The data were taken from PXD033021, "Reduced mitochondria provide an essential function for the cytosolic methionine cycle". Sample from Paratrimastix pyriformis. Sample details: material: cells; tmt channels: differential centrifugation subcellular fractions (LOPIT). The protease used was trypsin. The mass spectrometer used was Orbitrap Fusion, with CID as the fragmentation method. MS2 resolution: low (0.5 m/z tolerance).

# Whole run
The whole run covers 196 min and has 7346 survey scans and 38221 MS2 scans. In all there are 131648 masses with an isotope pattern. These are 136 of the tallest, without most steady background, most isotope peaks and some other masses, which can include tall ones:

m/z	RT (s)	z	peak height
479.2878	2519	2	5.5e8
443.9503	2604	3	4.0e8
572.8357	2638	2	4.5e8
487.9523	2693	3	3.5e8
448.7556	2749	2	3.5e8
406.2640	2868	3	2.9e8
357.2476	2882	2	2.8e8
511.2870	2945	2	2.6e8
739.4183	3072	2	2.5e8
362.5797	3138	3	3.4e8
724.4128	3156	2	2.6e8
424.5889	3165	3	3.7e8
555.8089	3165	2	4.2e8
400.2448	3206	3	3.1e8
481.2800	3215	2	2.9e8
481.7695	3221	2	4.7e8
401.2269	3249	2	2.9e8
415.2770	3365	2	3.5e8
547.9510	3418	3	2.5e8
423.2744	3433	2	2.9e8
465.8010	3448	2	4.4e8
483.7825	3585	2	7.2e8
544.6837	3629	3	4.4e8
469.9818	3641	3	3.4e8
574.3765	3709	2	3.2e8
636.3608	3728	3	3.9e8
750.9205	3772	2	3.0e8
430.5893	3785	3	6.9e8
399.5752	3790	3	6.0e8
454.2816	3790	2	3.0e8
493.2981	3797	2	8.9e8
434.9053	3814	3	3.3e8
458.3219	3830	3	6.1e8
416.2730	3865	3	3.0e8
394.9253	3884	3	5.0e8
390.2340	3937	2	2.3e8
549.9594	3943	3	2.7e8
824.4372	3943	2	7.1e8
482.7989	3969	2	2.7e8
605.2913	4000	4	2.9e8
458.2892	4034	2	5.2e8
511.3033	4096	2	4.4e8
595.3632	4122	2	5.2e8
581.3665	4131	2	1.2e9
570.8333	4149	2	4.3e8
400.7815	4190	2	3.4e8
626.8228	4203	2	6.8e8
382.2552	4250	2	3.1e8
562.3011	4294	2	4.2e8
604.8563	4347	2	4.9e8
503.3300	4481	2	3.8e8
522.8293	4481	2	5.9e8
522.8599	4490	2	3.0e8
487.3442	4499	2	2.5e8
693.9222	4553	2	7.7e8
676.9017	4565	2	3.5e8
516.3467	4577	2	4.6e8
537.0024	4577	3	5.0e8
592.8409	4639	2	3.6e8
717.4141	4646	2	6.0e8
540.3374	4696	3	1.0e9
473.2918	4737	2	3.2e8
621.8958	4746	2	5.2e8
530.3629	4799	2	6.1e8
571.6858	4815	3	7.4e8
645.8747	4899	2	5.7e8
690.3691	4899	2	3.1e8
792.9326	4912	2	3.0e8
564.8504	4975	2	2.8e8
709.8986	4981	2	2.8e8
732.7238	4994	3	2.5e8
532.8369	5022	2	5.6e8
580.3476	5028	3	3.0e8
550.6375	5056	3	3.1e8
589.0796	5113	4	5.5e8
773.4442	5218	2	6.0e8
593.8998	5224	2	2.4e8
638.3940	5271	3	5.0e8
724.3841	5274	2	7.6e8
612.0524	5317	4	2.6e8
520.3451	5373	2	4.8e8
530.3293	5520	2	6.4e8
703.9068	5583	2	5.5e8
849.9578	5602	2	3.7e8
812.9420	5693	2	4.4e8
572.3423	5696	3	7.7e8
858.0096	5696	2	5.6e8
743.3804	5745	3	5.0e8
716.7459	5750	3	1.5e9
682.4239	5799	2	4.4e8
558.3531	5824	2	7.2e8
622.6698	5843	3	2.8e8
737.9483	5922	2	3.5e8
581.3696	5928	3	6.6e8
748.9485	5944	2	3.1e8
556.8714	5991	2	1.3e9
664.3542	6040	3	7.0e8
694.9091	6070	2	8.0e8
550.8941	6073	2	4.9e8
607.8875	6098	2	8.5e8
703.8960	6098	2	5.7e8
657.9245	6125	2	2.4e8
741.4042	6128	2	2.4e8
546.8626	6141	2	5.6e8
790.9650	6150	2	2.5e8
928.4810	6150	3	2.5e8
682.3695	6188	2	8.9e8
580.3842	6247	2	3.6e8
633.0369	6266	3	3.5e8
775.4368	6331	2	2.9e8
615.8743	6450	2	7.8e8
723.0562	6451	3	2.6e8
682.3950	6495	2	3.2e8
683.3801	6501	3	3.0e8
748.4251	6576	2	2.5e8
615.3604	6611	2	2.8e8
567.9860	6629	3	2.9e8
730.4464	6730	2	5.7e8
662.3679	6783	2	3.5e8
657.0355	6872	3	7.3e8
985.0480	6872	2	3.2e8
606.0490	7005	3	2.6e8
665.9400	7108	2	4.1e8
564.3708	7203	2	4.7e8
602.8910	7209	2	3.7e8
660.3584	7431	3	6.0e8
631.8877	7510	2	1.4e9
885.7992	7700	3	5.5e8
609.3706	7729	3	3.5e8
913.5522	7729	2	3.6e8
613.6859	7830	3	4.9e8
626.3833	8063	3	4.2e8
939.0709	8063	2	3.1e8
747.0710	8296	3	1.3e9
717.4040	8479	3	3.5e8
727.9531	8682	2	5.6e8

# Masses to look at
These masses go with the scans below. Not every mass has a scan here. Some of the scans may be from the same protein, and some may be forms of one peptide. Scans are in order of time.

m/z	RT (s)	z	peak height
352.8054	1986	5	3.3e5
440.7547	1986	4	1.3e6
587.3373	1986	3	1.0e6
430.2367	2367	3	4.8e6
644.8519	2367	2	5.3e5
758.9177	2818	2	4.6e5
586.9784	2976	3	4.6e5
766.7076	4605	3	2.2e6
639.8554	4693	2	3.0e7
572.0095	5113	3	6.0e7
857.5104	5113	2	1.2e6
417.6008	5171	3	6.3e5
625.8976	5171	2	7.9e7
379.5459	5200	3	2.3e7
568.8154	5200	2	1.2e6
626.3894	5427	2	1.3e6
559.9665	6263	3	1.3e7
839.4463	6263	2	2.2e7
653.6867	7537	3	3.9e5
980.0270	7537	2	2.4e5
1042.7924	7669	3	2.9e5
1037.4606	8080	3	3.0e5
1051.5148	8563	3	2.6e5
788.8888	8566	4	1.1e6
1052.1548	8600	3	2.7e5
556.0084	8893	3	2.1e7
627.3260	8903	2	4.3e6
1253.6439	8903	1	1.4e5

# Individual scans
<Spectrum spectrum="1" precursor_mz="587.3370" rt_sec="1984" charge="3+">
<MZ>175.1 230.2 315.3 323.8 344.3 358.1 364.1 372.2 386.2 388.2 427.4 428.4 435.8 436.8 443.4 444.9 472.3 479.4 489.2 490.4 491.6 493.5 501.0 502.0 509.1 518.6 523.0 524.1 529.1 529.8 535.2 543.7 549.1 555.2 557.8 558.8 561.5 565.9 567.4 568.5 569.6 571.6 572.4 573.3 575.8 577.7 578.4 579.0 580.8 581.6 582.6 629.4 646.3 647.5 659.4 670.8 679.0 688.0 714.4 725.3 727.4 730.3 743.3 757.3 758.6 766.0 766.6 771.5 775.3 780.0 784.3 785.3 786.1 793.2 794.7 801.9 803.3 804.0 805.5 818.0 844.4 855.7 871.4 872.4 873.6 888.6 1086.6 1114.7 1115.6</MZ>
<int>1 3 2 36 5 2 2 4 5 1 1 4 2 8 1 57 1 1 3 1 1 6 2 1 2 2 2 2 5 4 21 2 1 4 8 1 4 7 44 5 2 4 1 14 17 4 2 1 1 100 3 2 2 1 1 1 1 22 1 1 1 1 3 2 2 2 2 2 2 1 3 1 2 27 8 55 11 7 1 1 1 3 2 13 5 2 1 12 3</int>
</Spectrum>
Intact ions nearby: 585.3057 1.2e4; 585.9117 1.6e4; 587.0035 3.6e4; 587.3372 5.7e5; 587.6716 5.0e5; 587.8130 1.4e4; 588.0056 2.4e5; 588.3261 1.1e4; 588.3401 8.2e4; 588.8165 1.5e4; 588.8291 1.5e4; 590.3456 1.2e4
Plausible peptides: {"(tmt)-RGYHEIEGGK(tmt)R": "99%"}
Identified fragments: 323.8 y4²⁺; 386.2 b1; 436.8 b5²⁺; 444.9 y6²⁺; 493.5 b6²⁺; 557.8 b7²⁺; 581.6 precursor-H2O³⁺; 646.3 y4; 647.5 y4 13C; 688.0 y10²⁺; 743.3 b4; 793.2 b10²⁺; 872.4 b5; 873.6 b5 13C; 1114.7 b7; 1115.6 b7 13C

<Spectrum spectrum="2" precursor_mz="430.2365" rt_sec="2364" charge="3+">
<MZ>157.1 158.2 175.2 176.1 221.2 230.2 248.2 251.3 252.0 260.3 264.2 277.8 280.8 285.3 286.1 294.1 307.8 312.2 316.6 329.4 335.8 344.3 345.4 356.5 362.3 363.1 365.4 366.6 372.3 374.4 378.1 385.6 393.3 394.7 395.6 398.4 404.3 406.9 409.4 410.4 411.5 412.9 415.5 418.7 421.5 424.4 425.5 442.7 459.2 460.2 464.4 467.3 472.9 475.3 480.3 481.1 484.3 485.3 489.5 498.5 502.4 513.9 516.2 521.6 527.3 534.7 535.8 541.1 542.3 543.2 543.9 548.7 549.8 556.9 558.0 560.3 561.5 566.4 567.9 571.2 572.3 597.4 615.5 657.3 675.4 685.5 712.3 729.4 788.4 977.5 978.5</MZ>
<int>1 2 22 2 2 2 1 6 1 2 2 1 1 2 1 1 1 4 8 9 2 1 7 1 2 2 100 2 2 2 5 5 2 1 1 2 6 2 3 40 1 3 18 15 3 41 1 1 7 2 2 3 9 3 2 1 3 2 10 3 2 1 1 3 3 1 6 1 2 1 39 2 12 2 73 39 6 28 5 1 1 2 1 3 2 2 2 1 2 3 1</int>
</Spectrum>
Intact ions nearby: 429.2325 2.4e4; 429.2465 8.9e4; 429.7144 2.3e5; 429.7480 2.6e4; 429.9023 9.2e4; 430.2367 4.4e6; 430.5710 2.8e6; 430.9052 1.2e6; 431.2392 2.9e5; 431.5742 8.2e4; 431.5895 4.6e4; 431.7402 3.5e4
Plausible peptides: {"(tmt)-DRIDTFHR": "99%"}
Identified fragments: 158.2 y1-NH3; 175.2 y1; 251.3 b2²⁺; 312.2 y2; 329.4 y5-H2O²⁺; 345.4 b1; 365.4 b4²⁺; 415.5 b5²⁺; 424.4 precursor-H2O³⁺; 459.2 y3; 460.2 y3 13C; 472.9 y7²⁺; 484.3 b2-NH3; 489.5 b6²⁺; 549.8 b7-NH3²⁺; 558.0 b7²⁺; 560.3 y4; 657.3 y5-H2O; 675.4 y5; 977.5 b6; 978.5 b6 13C

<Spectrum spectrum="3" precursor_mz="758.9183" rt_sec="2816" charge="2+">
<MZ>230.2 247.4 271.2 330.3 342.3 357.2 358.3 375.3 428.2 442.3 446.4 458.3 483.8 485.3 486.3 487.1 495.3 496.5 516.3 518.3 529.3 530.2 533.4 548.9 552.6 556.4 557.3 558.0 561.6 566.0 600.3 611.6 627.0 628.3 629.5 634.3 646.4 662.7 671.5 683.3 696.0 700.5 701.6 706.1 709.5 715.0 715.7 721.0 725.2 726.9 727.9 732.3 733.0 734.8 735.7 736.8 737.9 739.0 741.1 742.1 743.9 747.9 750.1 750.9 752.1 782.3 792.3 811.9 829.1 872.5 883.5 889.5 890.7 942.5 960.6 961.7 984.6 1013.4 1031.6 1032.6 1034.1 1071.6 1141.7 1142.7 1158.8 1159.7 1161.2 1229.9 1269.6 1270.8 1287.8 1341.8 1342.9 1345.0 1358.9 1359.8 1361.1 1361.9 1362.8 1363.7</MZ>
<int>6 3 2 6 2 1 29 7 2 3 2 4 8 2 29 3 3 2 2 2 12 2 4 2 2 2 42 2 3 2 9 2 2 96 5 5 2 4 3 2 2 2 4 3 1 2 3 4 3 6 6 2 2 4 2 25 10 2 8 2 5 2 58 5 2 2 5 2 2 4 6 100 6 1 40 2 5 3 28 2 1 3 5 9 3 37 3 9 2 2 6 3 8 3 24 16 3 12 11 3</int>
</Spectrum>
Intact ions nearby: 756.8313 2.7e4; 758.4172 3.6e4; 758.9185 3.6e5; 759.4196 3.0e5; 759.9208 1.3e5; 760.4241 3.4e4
Plausible peptides: {"(tmt)-QQAAPGTTSSALR": "99%"}
Identified fragments: 330.3 a1; 358.3 b1; 446.4 y4; 458.3 a2; 486.3 b2; 487.1 b2 13C; 529.3 a3; 533.4 y5; 557.3 b3; 600.3 a4; 611.6 b4-NH3; 628.3 b4; 629.5 b4 13C; 634.3 y6; 750.1 precursor-H2O²⁺; 872.5 y9-NH3; 883.5 b7; 889.5 y9; 890.7 y9 13C; 960.6 y10; 961.7 y10 13C; 984.6 b8; 1031.6 y11; 1032.6 y11 13C; 1071.6 b9; 1142.7 y12-NH3; 1158.8 b10; 1159.7 y12; 1229.9 b11; 1342.9 b12

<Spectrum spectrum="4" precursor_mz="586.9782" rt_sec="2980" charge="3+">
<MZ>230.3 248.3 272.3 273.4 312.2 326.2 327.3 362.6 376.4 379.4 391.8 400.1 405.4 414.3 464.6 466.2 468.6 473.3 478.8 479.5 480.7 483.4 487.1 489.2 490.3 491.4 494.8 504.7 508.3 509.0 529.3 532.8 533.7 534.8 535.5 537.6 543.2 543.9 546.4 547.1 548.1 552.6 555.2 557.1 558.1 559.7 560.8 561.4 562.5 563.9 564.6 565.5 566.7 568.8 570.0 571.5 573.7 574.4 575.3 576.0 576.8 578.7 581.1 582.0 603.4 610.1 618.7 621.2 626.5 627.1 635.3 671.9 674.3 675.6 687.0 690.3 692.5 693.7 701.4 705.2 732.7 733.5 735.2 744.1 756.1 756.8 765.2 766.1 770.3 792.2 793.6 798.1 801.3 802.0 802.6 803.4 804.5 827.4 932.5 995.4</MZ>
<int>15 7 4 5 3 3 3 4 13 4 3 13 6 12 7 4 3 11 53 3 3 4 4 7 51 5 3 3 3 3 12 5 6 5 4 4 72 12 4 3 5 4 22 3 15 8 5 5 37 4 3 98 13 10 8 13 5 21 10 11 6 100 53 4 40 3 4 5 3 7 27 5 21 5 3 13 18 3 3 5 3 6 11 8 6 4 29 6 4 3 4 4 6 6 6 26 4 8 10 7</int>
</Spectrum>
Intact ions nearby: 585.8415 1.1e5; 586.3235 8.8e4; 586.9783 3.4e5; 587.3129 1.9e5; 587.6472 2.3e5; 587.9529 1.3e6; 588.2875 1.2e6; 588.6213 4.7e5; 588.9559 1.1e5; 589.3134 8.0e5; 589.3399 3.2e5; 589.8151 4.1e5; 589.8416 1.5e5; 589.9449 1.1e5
Plausible peptides: {"(tmt)-QMNSHEEALNK(tmt)": "99%"}
Identified fragments: 376.4 y1; 414.3 b5²⁺; 473.3 y2-NH3; 478.8 b6²⁺; 489.2 b2; 490.3 y2; 491.4 y2 13C; 543.2 b7²⁺; 578.7 b8²⁺ or y8²⁺; 581.1 precursor-H2O³⁺; 603.4 y3; 635.3 b9²⁺; 674.3 y4; 690.3 b4; 692.5 b10²⁺ or y10-H2O²⁺; 803.4 y5; 804.5 y5 13C; 827.4 b5; 932.5 y6

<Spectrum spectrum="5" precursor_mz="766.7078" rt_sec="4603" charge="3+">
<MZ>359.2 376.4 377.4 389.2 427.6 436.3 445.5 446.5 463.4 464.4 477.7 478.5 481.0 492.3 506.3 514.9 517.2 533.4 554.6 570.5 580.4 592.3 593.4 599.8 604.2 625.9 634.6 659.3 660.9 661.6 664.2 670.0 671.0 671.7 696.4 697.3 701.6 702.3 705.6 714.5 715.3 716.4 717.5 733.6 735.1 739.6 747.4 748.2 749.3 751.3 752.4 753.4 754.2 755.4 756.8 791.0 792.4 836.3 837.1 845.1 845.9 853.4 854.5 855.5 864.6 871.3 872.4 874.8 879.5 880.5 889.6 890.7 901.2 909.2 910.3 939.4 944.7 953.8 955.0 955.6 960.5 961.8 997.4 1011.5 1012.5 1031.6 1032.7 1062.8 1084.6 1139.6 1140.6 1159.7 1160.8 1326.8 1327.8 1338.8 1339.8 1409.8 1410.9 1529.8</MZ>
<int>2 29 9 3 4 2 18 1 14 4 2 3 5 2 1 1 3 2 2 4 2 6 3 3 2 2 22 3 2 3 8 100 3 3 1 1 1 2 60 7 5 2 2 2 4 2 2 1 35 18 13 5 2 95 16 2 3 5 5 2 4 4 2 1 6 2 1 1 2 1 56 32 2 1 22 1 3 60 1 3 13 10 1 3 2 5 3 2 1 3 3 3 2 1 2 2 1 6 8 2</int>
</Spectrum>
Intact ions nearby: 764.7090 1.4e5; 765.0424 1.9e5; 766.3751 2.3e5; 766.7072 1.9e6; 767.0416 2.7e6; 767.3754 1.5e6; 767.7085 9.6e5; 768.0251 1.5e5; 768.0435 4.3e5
Compared with scan 3, this peptide measures about 781.28 Da heavier. Shared peaks include scan 3's y5, y9, y10, y11 and y12. Shifted by that mass: scan 3's b1 to 1139.6 (b8 here), b4 to 1409.8 (b11 here).
Plausible peptides: {"(tmt)-GGEMM(ox)PYQQAAPGTTSSALR": "90%", "(tmt)-GGEM(ox)MPYQQAAPGTTSSALR": "10%"}
Positional isomers that this scan does not fully resolve.
Identified fragments for the first candidate: 376.4 b5²⁺; 445.5 y9²⁺ or a3; 481.0 y10²⁺; 533.4 y5; 580.4 y12²⁺; 634.6 y6 or b9²⁺; 670.0 b10²⁺; 705.6 b11²⁺; 751.3 b5; 792.4 y8; 889.6 y9; 890.7 y9 13C; 960.5 y10; 1011.5 b7; 1012.5 b7 13C; 1031.6 y11; 1032.7 y11 13C; 1139.6 b8; 1140.6 b8 13C; 1159.7 y12; 1160.8 y12 13C; 1409.8 b11

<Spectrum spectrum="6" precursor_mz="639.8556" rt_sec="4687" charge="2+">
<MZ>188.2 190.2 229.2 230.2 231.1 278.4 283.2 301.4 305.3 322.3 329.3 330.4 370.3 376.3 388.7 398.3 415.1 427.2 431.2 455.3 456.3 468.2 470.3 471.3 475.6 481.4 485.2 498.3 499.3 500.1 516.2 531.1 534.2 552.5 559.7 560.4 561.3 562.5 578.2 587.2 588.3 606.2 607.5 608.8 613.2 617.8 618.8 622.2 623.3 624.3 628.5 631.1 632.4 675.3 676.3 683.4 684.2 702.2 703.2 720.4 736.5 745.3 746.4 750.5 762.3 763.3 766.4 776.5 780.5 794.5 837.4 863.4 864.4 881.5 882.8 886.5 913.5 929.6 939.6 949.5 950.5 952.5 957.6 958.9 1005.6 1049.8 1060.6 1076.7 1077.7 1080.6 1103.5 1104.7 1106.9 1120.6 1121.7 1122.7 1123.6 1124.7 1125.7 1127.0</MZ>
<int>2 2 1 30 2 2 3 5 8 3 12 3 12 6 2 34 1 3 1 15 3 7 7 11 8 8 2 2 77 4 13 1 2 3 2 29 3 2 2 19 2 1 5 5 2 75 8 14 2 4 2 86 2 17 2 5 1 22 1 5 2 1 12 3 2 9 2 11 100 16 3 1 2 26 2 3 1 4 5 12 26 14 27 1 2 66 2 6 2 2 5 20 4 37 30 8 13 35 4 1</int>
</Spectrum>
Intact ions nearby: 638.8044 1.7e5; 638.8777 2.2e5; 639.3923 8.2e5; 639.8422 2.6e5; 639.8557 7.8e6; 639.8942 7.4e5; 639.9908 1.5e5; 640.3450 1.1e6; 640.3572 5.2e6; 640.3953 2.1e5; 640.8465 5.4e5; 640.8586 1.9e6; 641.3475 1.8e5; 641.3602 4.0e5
Plausible peptides: {"(tmt)-PATPPTYFR": "99%"}
Identified fragments: 305.3 y2-NH3; 322.3 y2; 370.3 a2; 398.3 b2; 468.2 y3-NH3; 471.3 a3; 481.4 b3-H2O; 485.2 y3; 499.3 b3; 500.1 b3 13C; 631.1 precursor-H2O²⁺; 683.4 y5; 684.2 y5 13C; 776.5 b6-H2O; 780.5 y6; 794.5 b6; 881.5 y7; 929.6 a7; 939.6 b7-H2O; 952.5 y8; 957.6 b7; 1076.7 a8; 1104.7 b8

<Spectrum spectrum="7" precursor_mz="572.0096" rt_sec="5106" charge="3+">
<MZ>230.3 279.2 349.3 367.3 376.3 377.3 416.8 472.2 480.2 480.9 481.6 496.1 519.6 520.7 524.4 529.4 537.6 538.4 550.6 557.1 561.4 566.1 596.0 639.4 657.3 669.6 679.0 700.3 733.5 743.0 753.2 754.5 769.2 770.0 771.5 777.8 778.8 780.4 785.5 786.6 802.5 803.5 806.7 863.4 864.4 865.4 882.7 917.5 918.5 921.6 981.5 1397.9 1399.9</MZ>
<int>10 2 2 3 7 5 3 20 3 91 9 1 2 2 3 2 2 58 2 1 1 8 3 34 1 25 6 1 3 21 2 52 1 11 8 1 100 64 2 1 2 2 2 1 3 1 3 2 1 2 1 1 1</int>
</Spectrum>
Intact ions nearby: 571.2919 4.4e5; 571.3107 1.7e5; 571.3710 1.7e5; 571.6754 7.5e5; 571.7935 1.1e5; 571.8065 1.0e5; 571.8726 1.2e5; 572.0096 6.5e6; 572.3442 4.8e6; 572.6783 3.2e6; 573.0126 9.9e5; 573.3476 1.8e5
Plausible peptides: {"(tmt)-FFDDQVK(tmt)K(tmt)": "99%"}
Identified fragments: 349.3 a1; 367.3 y2²⁺; 376.3 y1; 377.3 b1; 416.8 y3²⁺; 472.2 y4-H2O²⁺ or y4-NH3²⁺; 480.9 y4²⁺; 524.4 b2; 538.4 y5²⁺; 566.1 precursor-H2O³⁺; 596.0 y6²⁺; 639.4 b3; 669.6 y7²⁺; 733.5 y2; 754.5 b4; 981.5 b6

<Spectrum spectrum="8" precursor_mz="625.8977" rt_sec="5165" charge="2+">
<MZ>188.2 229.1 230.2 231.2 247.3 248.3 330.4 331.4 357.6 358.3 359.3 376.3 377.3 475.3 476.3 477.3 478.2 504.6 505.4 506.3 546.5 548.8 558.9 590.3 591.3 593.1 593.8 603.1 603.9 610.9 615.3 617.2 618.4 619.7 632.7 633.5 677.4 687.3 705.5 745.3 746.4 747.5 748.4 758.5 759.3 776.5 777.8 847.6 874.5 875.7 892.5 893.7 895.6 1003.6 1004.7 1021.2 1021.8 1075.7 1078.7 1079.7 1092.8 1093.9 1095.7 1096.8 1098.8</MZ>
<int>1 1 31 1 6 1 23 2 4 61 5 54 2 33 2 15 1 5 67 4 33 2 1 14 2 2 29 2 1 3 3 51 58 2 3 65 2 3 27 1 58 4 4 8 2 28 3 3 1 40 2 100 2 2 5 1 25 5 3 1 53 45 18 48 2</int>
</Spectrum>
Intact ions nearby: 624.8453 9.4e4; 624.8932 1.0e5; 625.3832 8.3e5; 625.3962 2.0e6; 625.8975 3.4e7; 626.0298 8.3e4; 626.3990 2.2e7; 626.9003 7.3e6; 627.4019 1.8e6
Plausible peptides: {"(tmt)-QFISAVK(tmt)": "99%"}
Identified fragments: 330.4 a1; 358.3 b1 or y1-H2O; 376.3 y1; 377.3 y1 13C; 475.3 y2; 476.3 y2 13C; 477.3 a2; 505.4 b2; 506.3 b2 13C; 546.5 y3; 590.3 a3; 617.2 precursor-H2O²⁺; 618.4 b3; 633.5 y4; 677.4 a4; 687.3 b4-H2O; 705.5 b4; 746.4 y5; 747.5 y5 13C; 758.5 b5-H2O; 759.3 b5-H2O 13C; 776.5 b5; 847.6 a6; 875.7 b6; 893.7 y6

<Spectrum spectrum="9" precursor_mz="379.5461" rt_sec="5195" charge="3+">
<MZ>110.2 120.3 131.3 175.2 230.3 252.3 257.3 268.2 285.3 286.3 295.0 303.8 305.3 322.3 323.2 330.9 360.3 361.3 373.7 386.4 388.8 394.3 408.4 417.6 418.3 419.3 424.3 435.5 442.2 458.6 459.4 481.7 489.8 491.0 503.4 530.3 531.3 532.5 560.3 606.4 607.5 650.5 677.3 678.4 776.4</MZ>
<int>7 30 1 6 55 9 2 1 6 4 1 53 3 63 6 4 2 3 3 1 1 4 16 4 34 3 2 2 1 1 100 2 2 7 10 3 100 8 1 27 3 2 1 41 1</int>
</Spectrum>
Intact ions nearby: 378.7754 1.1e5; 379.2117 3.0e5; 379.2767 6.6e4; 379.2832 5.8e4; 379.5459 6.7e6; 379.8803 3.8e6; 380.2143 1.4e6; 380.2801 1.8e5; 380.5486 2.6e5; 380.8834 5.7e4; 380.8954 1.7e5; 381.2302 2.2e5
Plausible peptides: {"(tmt)-MGIFHFR": "99%"}
Identified fragments: 110.2 immonium H; 120.3 immonium F; 175.2 y1; 230.3 y3²⁺; 303.8 y4²⁺; 305.3 y2-NH3; 322.3 y2; 330.9 b4-H2O²⁺; 361.3 b1; 373.7 precursor-H2O³⁺; 408.4 b5²⁺; 418.3 b2; 419.3 b2 13C; 459.4 y3; 503.4 a3; 531.3 b3; 532.5 b3 13C; 606.4 y4; 607.5 y4 13C; 678.4 b4

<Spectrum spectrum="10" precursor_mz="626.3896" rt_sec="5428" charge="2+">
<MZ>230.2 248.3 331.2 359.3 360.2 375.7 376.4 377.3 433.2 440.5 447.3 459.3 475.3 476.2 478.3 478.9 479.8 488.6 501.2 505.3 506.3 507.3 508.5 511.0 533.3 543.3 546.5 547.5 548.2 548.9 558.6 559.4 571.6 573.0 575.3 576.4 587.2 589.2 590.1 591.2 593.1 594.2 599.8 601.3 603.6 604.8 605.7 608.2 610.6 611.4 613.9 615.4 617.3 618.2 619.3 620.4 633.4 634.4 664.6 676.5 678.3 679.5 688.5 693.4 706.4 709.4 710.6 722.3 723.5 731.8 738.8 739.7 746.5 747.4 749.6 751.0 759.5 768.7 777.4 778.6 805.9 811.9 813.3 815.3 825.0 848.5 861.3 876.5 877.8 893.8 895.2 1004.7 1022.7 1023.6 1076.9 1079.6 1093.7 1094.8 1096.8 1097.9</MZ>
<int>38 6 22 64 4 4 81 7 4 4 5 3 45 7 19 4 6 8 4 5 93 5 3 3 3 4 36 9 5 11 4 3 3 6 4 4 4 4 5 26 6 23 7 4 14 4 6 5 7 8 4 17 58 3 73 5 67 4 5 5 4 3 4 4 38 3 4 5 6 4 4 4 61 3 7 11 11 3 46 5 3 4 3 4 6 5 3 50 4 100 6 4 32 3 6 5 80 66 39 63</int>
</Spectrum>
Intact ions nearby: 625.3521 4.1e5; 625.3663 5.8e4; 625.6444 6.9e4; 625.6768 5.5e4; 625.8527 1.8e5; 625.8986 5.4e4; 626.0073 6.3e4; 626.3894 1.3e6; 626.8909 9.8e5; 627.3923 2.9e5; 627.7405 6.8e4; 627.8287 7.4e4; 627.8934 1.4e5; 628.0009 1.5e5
Compared with scan 8, this peptide measures about 0.98 Da heavier. The peaks in common include that scan's y1, y2, y3, y4, y5 and y6.
Plausible peptides: {"(tmt)-Q(deam)FISAVK(tmt)": "99%"}
Identified fragments: 331.2 a1; 359.3 b1; 360.2 b1 13C; 376.4 y1; 377.3 y1 13C; 475.3 y2; 476.2 y2 13C; 478.3 a2; 506.3 b2; 507.3 b2 13C; 546.5 y3; 547.5 y3 13C; 591.2 a3; 601.3 b3-H2O; 615.4 y4-H2O; 617.3 precursor-H2O²⁺; 619.3 b3; 620.4 b3 13C; 633.4 y4; 634.4 y4 13C; 688.5 b4-H2O; 706.4 b4; 746.5 y5; 747.4 y5 13C; 759.5 b5-H2O; 777.4 b5; 778.6 b5 13C; 876.5 b6; 893.8 y6

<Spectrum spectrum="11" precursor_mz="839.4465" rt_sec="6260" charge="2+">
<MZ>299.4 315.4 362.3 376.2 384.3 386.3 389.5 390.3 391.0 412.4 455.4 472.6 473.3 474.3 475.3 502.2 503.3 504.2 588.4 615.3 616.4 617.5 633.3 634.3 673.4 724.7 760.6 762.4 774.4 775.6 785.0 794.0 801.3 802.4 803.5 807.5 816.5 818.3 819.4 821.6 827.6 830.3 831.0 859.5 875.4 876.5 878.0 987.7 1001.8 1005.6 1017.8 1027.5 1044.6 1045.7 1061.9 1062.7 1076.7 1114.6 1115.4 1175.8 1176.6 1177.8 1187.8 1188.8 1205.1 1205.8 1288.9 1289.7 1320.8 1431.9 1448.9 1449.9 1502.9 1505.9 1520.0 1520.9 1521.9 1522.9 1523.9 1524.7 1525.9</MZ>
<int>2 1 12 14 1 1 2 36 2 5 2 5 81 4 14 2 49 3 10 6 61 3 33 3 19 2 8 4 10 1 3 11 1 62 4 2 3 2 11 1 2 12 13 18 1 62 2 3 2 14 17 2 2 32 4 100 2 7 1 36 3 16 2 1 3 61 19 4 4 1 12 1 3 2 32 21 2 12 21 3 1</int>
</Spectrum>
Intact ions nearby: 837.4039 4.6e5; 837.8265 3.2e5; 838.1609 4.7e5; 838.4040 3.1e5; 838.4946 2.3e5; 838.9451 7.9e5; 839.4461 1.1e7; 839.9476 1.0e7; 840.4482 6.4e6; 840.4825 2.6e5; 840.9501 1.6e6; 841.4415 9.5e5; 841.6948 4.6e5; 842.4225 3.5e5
Plausible peptides: {"(tmt)-C(cam)LIGEGWC(cam)PK(tmt)": "99%"}
Identified fragments: 362.3 a1; 376.2 y1; 390.3 b1; 473.3 y2; 474.3 y2 13C; 475.3 a2; 503.3 b2; 504.2 b2 13C; 588.4 a3 or y8²⁺; 615.3 y3-H2O; 616.4 b3; 617.5 b3 13C; 633.3 y3; 634.3 y3 13C; 673.4 b4; 802.4 b5; 803.5 b5 13C; 819.4 y4; 830.3 precursor-H2O²⁺; 859.5 b6; 876.5 y5; 987.7 y6-H2O; 1005.6 y6; 1044.6 y7-H2O; 1045.7 b7; 1062.7 y7; 1175.8 y8; 1176.6 y8 13C; 1205.8 b8; 1288.9 y9; 1289.7 y9 13C

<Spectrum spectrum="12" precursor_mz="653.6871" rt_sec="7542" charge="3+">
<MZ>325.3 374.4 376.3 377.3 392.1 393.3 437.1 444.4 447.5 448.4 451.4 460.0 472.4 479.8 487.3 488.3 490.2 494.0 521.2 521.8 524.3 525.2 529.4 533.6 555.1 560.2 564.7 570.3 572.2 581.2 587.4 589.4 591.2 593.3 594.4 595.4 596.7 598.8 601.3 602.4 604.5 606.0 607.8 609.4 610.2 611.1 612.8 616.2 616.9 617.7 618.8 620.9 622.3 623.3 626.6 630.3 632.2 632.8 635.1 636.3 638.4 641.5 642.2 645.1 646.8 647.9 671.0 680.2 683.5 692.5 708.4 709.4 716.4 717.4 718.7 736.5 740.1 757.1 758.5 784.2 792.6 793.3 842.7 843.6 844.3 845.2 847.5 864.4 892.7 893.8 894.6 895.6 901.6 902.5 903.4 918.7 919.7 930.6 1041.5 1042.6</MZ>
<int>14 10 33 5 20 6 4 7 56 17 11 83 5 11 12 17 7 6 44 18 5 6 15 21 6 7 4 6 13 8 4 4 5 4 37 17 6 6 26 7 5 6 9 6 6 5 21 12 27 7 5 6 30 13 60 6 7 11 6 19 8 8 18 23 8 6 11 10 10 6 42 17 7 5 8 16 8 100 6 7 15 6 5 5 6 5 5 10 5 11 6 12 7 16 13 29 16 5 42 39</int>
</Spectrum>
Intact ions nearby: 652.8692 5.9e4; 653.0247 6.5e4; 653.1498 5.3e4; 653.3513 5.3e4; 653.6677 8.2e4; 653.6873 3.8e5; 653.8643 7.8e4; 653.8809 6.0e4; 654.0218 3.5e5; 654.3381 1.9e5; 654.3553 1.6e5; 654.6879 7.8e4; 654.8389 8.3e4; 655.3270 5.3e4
Plausible peptides: {"(tmt)-AEGYPFM(ox)PLNFAK(tmt)": "99%"}
Identified fragments: 376.3 y1; 377.3 y1 13C; 447.5 y2; 448.4 y2 13C; 460.0 y6²⁺; 487.3 b3; 521.2 b7²⁺; 533.6 y7²⁺; 594.4 y3; 595.4 y3 13C; 626.6 b9²⁺; 683.5 b10²⁺; 708.4 y4; 709.4 y4 13C; 757.1 b11²⁺; 792.6 b12²⁺; 918.7 y6; 919.7 y6 13C; 1041.5 b7

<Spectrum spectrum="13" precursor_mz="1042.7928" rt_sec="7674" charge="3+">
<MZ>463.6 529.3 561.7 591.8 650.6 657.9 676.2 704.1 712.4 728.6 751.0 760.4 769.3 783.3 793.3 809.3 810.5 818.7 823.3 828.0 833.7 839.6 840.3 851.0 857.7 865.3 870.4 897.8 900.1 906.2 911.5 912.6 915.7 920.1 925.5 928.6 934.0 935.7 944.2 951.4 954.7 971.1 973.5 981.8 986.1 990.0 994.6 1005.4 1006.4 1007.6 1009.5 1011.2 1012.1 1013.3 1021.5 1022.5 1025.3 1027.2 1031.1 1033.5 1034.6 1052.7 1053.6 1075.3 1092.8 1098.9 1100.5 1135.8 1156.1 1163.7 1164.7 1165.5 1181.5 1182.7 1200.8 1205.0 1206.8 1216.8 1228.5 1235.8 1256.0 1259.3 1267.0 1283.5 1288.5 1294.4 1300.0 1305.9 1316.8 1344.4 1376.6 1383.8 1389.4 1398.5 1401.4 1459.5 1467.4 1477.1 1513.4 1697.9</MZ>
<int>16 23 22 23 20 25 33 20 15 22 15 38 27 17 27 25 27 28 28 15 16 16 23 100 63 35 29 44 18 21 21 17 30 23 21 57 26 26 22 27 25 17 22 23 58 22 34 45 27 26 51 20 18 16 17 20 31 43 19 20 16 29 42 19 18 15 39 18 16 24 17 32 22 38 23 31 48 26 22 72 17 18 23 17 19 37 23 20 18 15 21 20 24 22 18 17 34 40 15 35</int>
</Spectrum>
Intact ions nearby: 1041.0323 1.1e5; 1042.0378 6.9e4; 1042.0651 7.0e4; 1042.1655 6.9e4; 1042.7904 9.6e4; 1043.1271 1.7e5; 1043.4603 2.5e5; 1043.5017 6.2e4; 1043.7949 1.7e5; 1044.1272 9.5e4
Plausible peptides: {"ANM(ox)PVQAEAGDNFDLNELETQFDEQER": "99%"}
Identified fragments: 529.3 b5; 676.2 y5; 712.4 y11²⁺; 728.6 b7; 823.3 y6; 839.6 b8-H2O; 857.7 b8; 911.5 b9-NH3; 928.6 b9; 951.4 y7; 973.5 b18²⁺; 1052.7 y8; 1100.5 b11 or y18²⁺; 1135.8 y19²⁺; 1163.7 y9-H2O; 1164.7 y9-H2O 13C; 1181.5 y9; 1235.8 y21²⁺; 1294.4 y10; 1300.0 y22²⁺; 1477.1 b26²⁺

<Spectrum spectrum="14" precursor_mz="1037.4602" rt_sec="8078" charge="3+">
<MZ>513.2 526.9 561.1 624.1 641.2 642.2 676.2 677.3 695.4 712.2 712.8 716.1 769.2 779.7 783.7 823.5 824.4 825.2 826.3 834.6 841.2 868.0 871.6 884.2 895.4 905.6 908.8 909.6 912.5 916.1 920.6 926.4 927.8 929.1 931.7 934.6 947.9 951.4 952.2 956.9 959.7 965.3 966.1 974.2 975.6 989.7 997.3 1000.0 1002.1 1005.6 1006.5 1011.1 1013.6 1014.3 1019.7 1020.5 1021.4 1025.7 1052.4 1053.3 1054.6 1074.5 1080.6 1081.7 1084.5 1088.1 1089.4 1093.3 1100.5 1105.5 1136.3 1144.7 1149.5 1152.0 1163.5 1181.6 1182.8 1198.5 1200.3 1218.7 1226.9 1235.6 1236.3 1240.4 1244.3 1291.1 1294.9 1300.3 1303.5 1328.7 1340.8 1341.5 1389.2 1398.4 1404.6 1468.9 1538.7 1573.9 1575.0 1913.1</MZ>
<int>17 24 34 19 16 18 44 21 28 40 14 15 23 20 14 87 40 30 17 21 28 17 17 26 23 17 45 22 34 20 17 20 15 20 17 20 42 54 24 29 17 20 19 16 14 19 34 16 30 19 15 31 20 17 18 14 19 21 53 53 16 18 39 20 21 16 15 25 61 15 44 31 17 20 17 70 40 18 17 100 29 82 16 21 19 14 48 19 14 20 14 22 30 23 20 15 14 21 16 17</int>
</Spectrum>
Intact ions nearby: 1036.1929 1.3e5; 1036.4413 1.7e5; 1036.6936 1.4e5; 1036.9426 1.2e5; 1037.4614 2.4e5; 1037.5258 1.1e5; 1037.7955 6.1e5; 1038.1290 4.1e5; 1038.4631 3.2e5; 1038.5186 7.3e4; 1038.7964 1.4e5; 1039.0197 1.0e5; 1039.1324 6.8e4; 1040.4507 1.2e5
Compared with scan 13, the neutral mass is about 16.00 Da lighter. Shared peaks include that scan's y5, y6, y7, y8, y9 and y21²⁺. Shifted by that mass, divided by the ion's charge: scan 13's b5 to 513.2, b7 to 712.2, b8 to 841.2, b9 to 912.5, b18²⁺ to 965.3.
Plausible peptides: {"ANMPVQAEAGDNFDLNELETQFDEQER": "99%"}
Identified fragments: 513.2 b5; 526.9 y8²⁺; 561.1 y4; 641.2 b6; 676.2 y5; 677.3 y5 13C; 712.2 b7; 823.5 y6; 824.4 y6 13C; 841.2 b8; 895.4 b9-NH3; 908.8 b17²⁺; 912.5 b9; 951.4 y7; 952.2 y7 13C; 956.9 y15²⁺; 965.3 b18²⁺; 1014.3 y16²⁺; 1052.4 y8; 1080.6 b20²⁺; 1084.5 b11; 1144.7 b21²⁺; 1163.5 y9-H2O; 1181.6 y9; 1198.5 b12; 1200.3 y20²⁺; 1235.6 y21²⁺; 1468.9 b26²⁺; 1573.9 b15; 1575.0 b15 13C

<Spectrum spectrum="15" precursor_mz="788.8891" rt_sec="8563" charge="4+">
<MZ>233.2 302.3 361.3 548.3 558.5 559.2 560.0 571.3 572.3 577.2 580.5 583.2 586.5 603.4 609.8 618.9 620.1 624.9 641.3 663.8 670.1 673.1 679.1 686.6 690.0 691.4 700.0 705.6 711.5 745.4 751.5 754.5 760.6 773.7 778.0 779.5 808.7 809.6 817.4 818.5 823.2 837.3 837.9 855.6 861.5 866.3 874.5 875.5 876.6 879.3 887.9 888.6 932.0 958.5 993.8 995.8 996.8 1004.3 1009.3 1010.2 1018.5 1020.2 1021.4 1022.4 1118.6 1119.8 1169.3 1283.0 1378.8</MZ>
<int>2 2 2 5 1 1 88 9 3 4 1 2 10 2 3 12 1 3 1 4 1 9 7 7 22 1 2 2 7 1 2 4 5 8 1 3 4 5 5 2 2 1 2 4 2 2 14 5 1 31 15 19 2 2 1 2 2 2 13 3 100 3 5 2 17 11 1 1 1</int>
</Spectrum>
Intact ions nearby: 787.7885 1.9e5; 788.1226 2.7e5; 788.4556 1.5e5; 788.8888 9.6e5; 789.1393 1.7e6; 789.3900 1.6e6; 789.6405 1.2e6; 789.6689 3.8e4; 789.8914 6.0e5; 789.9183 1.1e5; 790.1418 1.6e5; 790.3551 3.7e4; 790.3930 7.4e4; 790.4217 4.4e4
Plausible peptides: {"(tmt)-HIVGDFAHYEFAGTPYPFGMDPIWR": "99%"}
Identified fragments: 560.0 y9²⁺; 571.3 y4; 572.3 y4 13C; 586.5 b14-H2O³⁺; 618.9 b15-H2O³⁺; 673.1 b16-H2O³⁺; 686.6 y5; 690.0 y11²⁺; 773.7 b11²⁺; 817.4 y6; 818.5 y6 13C; 874.5 y7; 875.5 y7 13C; 879.3 b14-H2O²⁺; 887.9 b14²⁺; 1009.3 b16-H2O²⁺; 1021.4 y8; 1022.4 y8 13C; 1118.6 y9; 1119.8 y9 13C

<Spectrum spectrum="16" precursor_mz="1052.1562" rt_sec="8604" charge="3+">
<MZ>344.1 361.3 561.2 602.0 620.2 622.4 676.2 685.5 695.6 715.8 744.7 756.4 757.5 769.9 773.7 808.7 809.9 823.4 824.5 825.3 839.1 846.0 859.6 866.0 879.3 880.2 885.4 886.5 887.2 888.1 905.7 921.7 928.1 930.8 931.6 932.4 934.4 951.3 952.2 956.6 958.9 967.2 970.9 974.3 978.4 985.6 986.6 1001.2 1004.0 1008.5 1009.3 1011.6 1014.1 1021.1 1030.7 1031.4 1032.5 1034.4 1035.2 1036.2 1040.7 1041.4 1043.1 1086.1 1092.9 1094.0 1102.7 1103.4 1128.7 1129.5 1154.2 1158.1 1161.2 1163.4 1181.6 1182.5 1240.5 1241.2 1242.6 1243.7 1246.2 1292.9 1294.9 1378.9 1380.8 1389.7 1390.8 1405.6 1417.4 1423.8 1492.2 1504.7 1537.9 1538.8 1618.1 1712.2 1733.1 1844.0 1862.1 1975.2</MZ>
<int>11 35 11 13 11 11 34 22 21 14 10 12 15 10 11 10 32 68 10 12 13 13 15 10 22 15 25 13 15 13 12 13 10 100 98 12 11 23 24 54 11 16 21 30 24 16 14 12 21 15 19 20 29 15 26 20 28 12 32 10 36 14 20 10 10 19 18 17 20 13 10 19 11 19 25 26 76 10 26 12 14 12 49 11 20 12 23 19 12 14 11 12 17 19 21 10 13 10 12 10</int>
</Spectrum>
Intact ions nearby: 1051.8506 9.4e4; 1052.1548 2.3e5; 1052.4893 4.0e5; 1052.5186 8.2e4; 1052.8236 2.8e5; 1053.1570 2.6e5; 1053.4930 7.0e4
Compared with scan 14, the neutral mass is about 44.09 Da heavier. Recurring here: that scan's y4, y5, y6, y7, y9 and y16²⁺. Shifted by that mass: scan 14's b6 to 685.5 (b4 here), b7 to 756.4 (b5 here), b8 to 885.4 (b6 here), b9 to 956.6 (b7 here), b11 to 1128.7 (b9 here).
Plausible peptides: {"(tmt)-MPVQAEAGDNFDLNELETQFDEQER": "99%"}
Identified fragments: 361.3 b1; 561.2 y4; 676.2 y5; 685.5 b4; 756.4 b5; 823.4 y6; 824.5 y6 13C; 885.4 b6; 886.5 b6 13C; 930.8 b15²⁺; 934.4 y7-NH3; 951.3 y7; 956.6 b7; 1014.1 y16²⁺; 1034.4 y8-H2O; 1043.1 b17-H2O²⁺; 1102.7 b18²⁺; 1128.7 b9; 1129.5 b9 13C; 1181.6 y9; 1240.5 b20²⁺; 1242.6 b10; 1243.7 b10 13C; 1294.9 y10; 1389.7 b11; 1405.6 y11-H2O; 1417.4 b23-H2O²⁺; 1423.8 y11; 1504.7 b12; 1537.9 y12; 1538.8 y12 13C

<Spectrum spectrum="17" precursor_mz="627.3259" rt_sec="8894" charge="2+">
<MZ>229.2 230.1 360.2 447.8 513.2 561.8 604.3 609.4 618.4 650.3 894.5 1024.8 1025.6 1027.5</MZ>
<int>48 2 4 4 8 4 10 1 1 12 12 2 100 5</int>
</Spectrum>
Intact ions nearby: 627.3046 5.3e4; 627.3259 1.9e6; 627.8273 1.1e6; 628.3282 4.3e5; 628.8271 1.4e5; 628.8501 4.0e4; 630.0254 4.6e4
Plausible peptides: {"(tmt)-AEGYPFMPL": "90%"}
Identified fragments: 229.2 y2; 360.2 y3; 447.8 b6²⁺; 561.8 b8²⁺; 604.3 y5; 650.3 b4; 894.5 b6; 1025.6 b7

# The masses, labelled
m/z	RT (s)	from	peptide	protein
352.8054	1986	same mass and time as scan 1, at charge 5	(tmt)-RGYHEIEGGK(tmt)R	V-type proton ATPase subunit a (A0ABQ8U8U1)
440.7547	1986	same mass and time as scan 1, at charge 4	(tmt)-RGYHEIEGGK(tmt)R	V-type proton ATPase subunit a (A0ABQ8U8U1)
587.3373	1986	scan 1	(tmt)-RGYHEIEGGK(tmt)R	V-type proton ATPase subunit a (A0ABQ8U8U1)
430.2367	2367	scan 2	(tmt)-DRIDTFHR	V-type proton ATPase subunit a (A0ABQ8U8U1)
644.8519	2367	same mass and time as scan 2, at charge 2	(tmt)-DRIDTFHR	V-type proton ATPase subunit a (A0ABQ8U8U1)
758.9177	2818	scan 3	(tmt)-QQAAPGTTSSALR	V-type proton ATPase subunit a (A0ABQ8U8U1)
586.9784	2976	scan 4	(tmt)-QMNSHEEALNK(tmt)	V-type proton ATPase subunit a (A0ABQ8U8U1)
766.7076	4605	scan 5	(tmt)-GGEMM(ox)PYQQAAPGTTSSALR (site uncertain)	V-type proton ATPase subunit a (A0ABQ8U8U1)
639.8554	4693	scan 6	(tmt)-PATPPTYFR	V-type proton ATPase subunit a (A0ABQ8U8U1)
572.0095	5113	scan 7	(tmt)-FFDDQVK(tmt)K(tmt)	V-type proton ATPase subunit a (A0ABQ8U8U1)
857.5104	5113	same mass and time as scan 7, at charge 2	(tmt)-FFDDQVK(tmt)K(tmt)	V-type proton ATPase subunit a (A0ABQ8U8U1)
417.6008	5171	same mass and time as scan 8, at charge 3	(tmt)-QFISAVK(tmt)	V-type proton ATPase subunit a (A0ABQ8U8U1)
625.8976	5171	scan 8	(tmt)-QFISAVK(tmt)	V-type proton ATPase subunit a (A0ABQ8U8U1)
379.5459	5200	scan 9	(tmt)-MGIFHFR	V-type proton ATPase subunit a (A0ABQ8U8U1)
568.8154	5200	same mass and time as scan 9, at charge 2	(tmt)-MGIFHFR	V-type proton ATPase subunit a (A0ABQ8U8U1)
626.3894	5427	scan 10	(tmt)-Q(deam)FISAVK(tmt)	V-type proton ATPase subunit a (A0ABQ8U8U1)
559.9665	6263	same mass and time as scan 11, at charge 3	(tmt)-C(cam)LIGEGWC(cam)PK(tmt)	V-type proton ATPase subunit a (A0ABQ8U8U1)
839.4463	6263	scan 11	(tmt)-C(cam)LIGEGWC(cam)PK(tmt)	V-type proton ATPase subunit a (A0ABQ8U8U1)
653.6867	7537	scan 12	(tmt)-AEGYPFM(ox)PLNFAK(tmt)	V-type proton ATPase subunit a (A0ABQ8U8U1)
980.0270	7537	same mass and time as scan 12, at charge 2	(tmt)-AEGYPFM(ox)PLNFAK(tmt)	V-type proton ATPase subunit a (A0ABQ8U8U1)
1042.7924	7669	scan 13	ANM(ox)PVQAEAGDNFDLNELETQFDEQER	V-type proton ATPase subunit a (A0ABQ8U8U1)
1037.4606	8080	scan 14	ANMPVQAEAGDNFDLNELETQFDEQER	V-type proton ATPase subunit a (A0ABQ8U8U1)
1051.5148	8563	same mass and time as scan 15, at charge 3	(tmt)-HIVGDFAHYEFAGTPYPFGMDPIWR	V-type proton ATPase subunit a (A0ABQ8U8U1)
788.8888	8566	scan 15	(tmt)-HIVGDFAHYEFAGTPYPFGMDPIWR	V-type proton ATPase subunit a (A0ABQ8U8U1)
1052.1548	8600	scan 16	(tmt)-MPVQAEAGDNFDLNELETQFDEQER	V-type proton ATPase subunit a (A0ABQ8U8U1)
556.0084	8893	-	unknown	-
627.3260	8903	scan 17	(tmt)-AEGYPFMPL	V-type proton ATPase subunit a (A0ABQ8U8U1)
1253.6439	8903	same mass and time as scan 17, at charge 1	(tmt)-AEGYPFMPL	V-type proton ATPase subunit a (A0ABQ8U8U1)

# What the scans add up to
- Scans 1, 2, 3, 4, 5, 6, 7, 8, 9, 10, 11, 12, 13, 14, 15, 16 and 17: 15 peptides of V-type proton ATPase subunit a (PAPYR_10425, A0ABQ8U8U1). These scans cover residues 40-46, 58-64, 75-109, 113-123, 164-183, 194-201, 334-343, 374-382, 498-522, 658-668 and 785-797 of its 804 residues.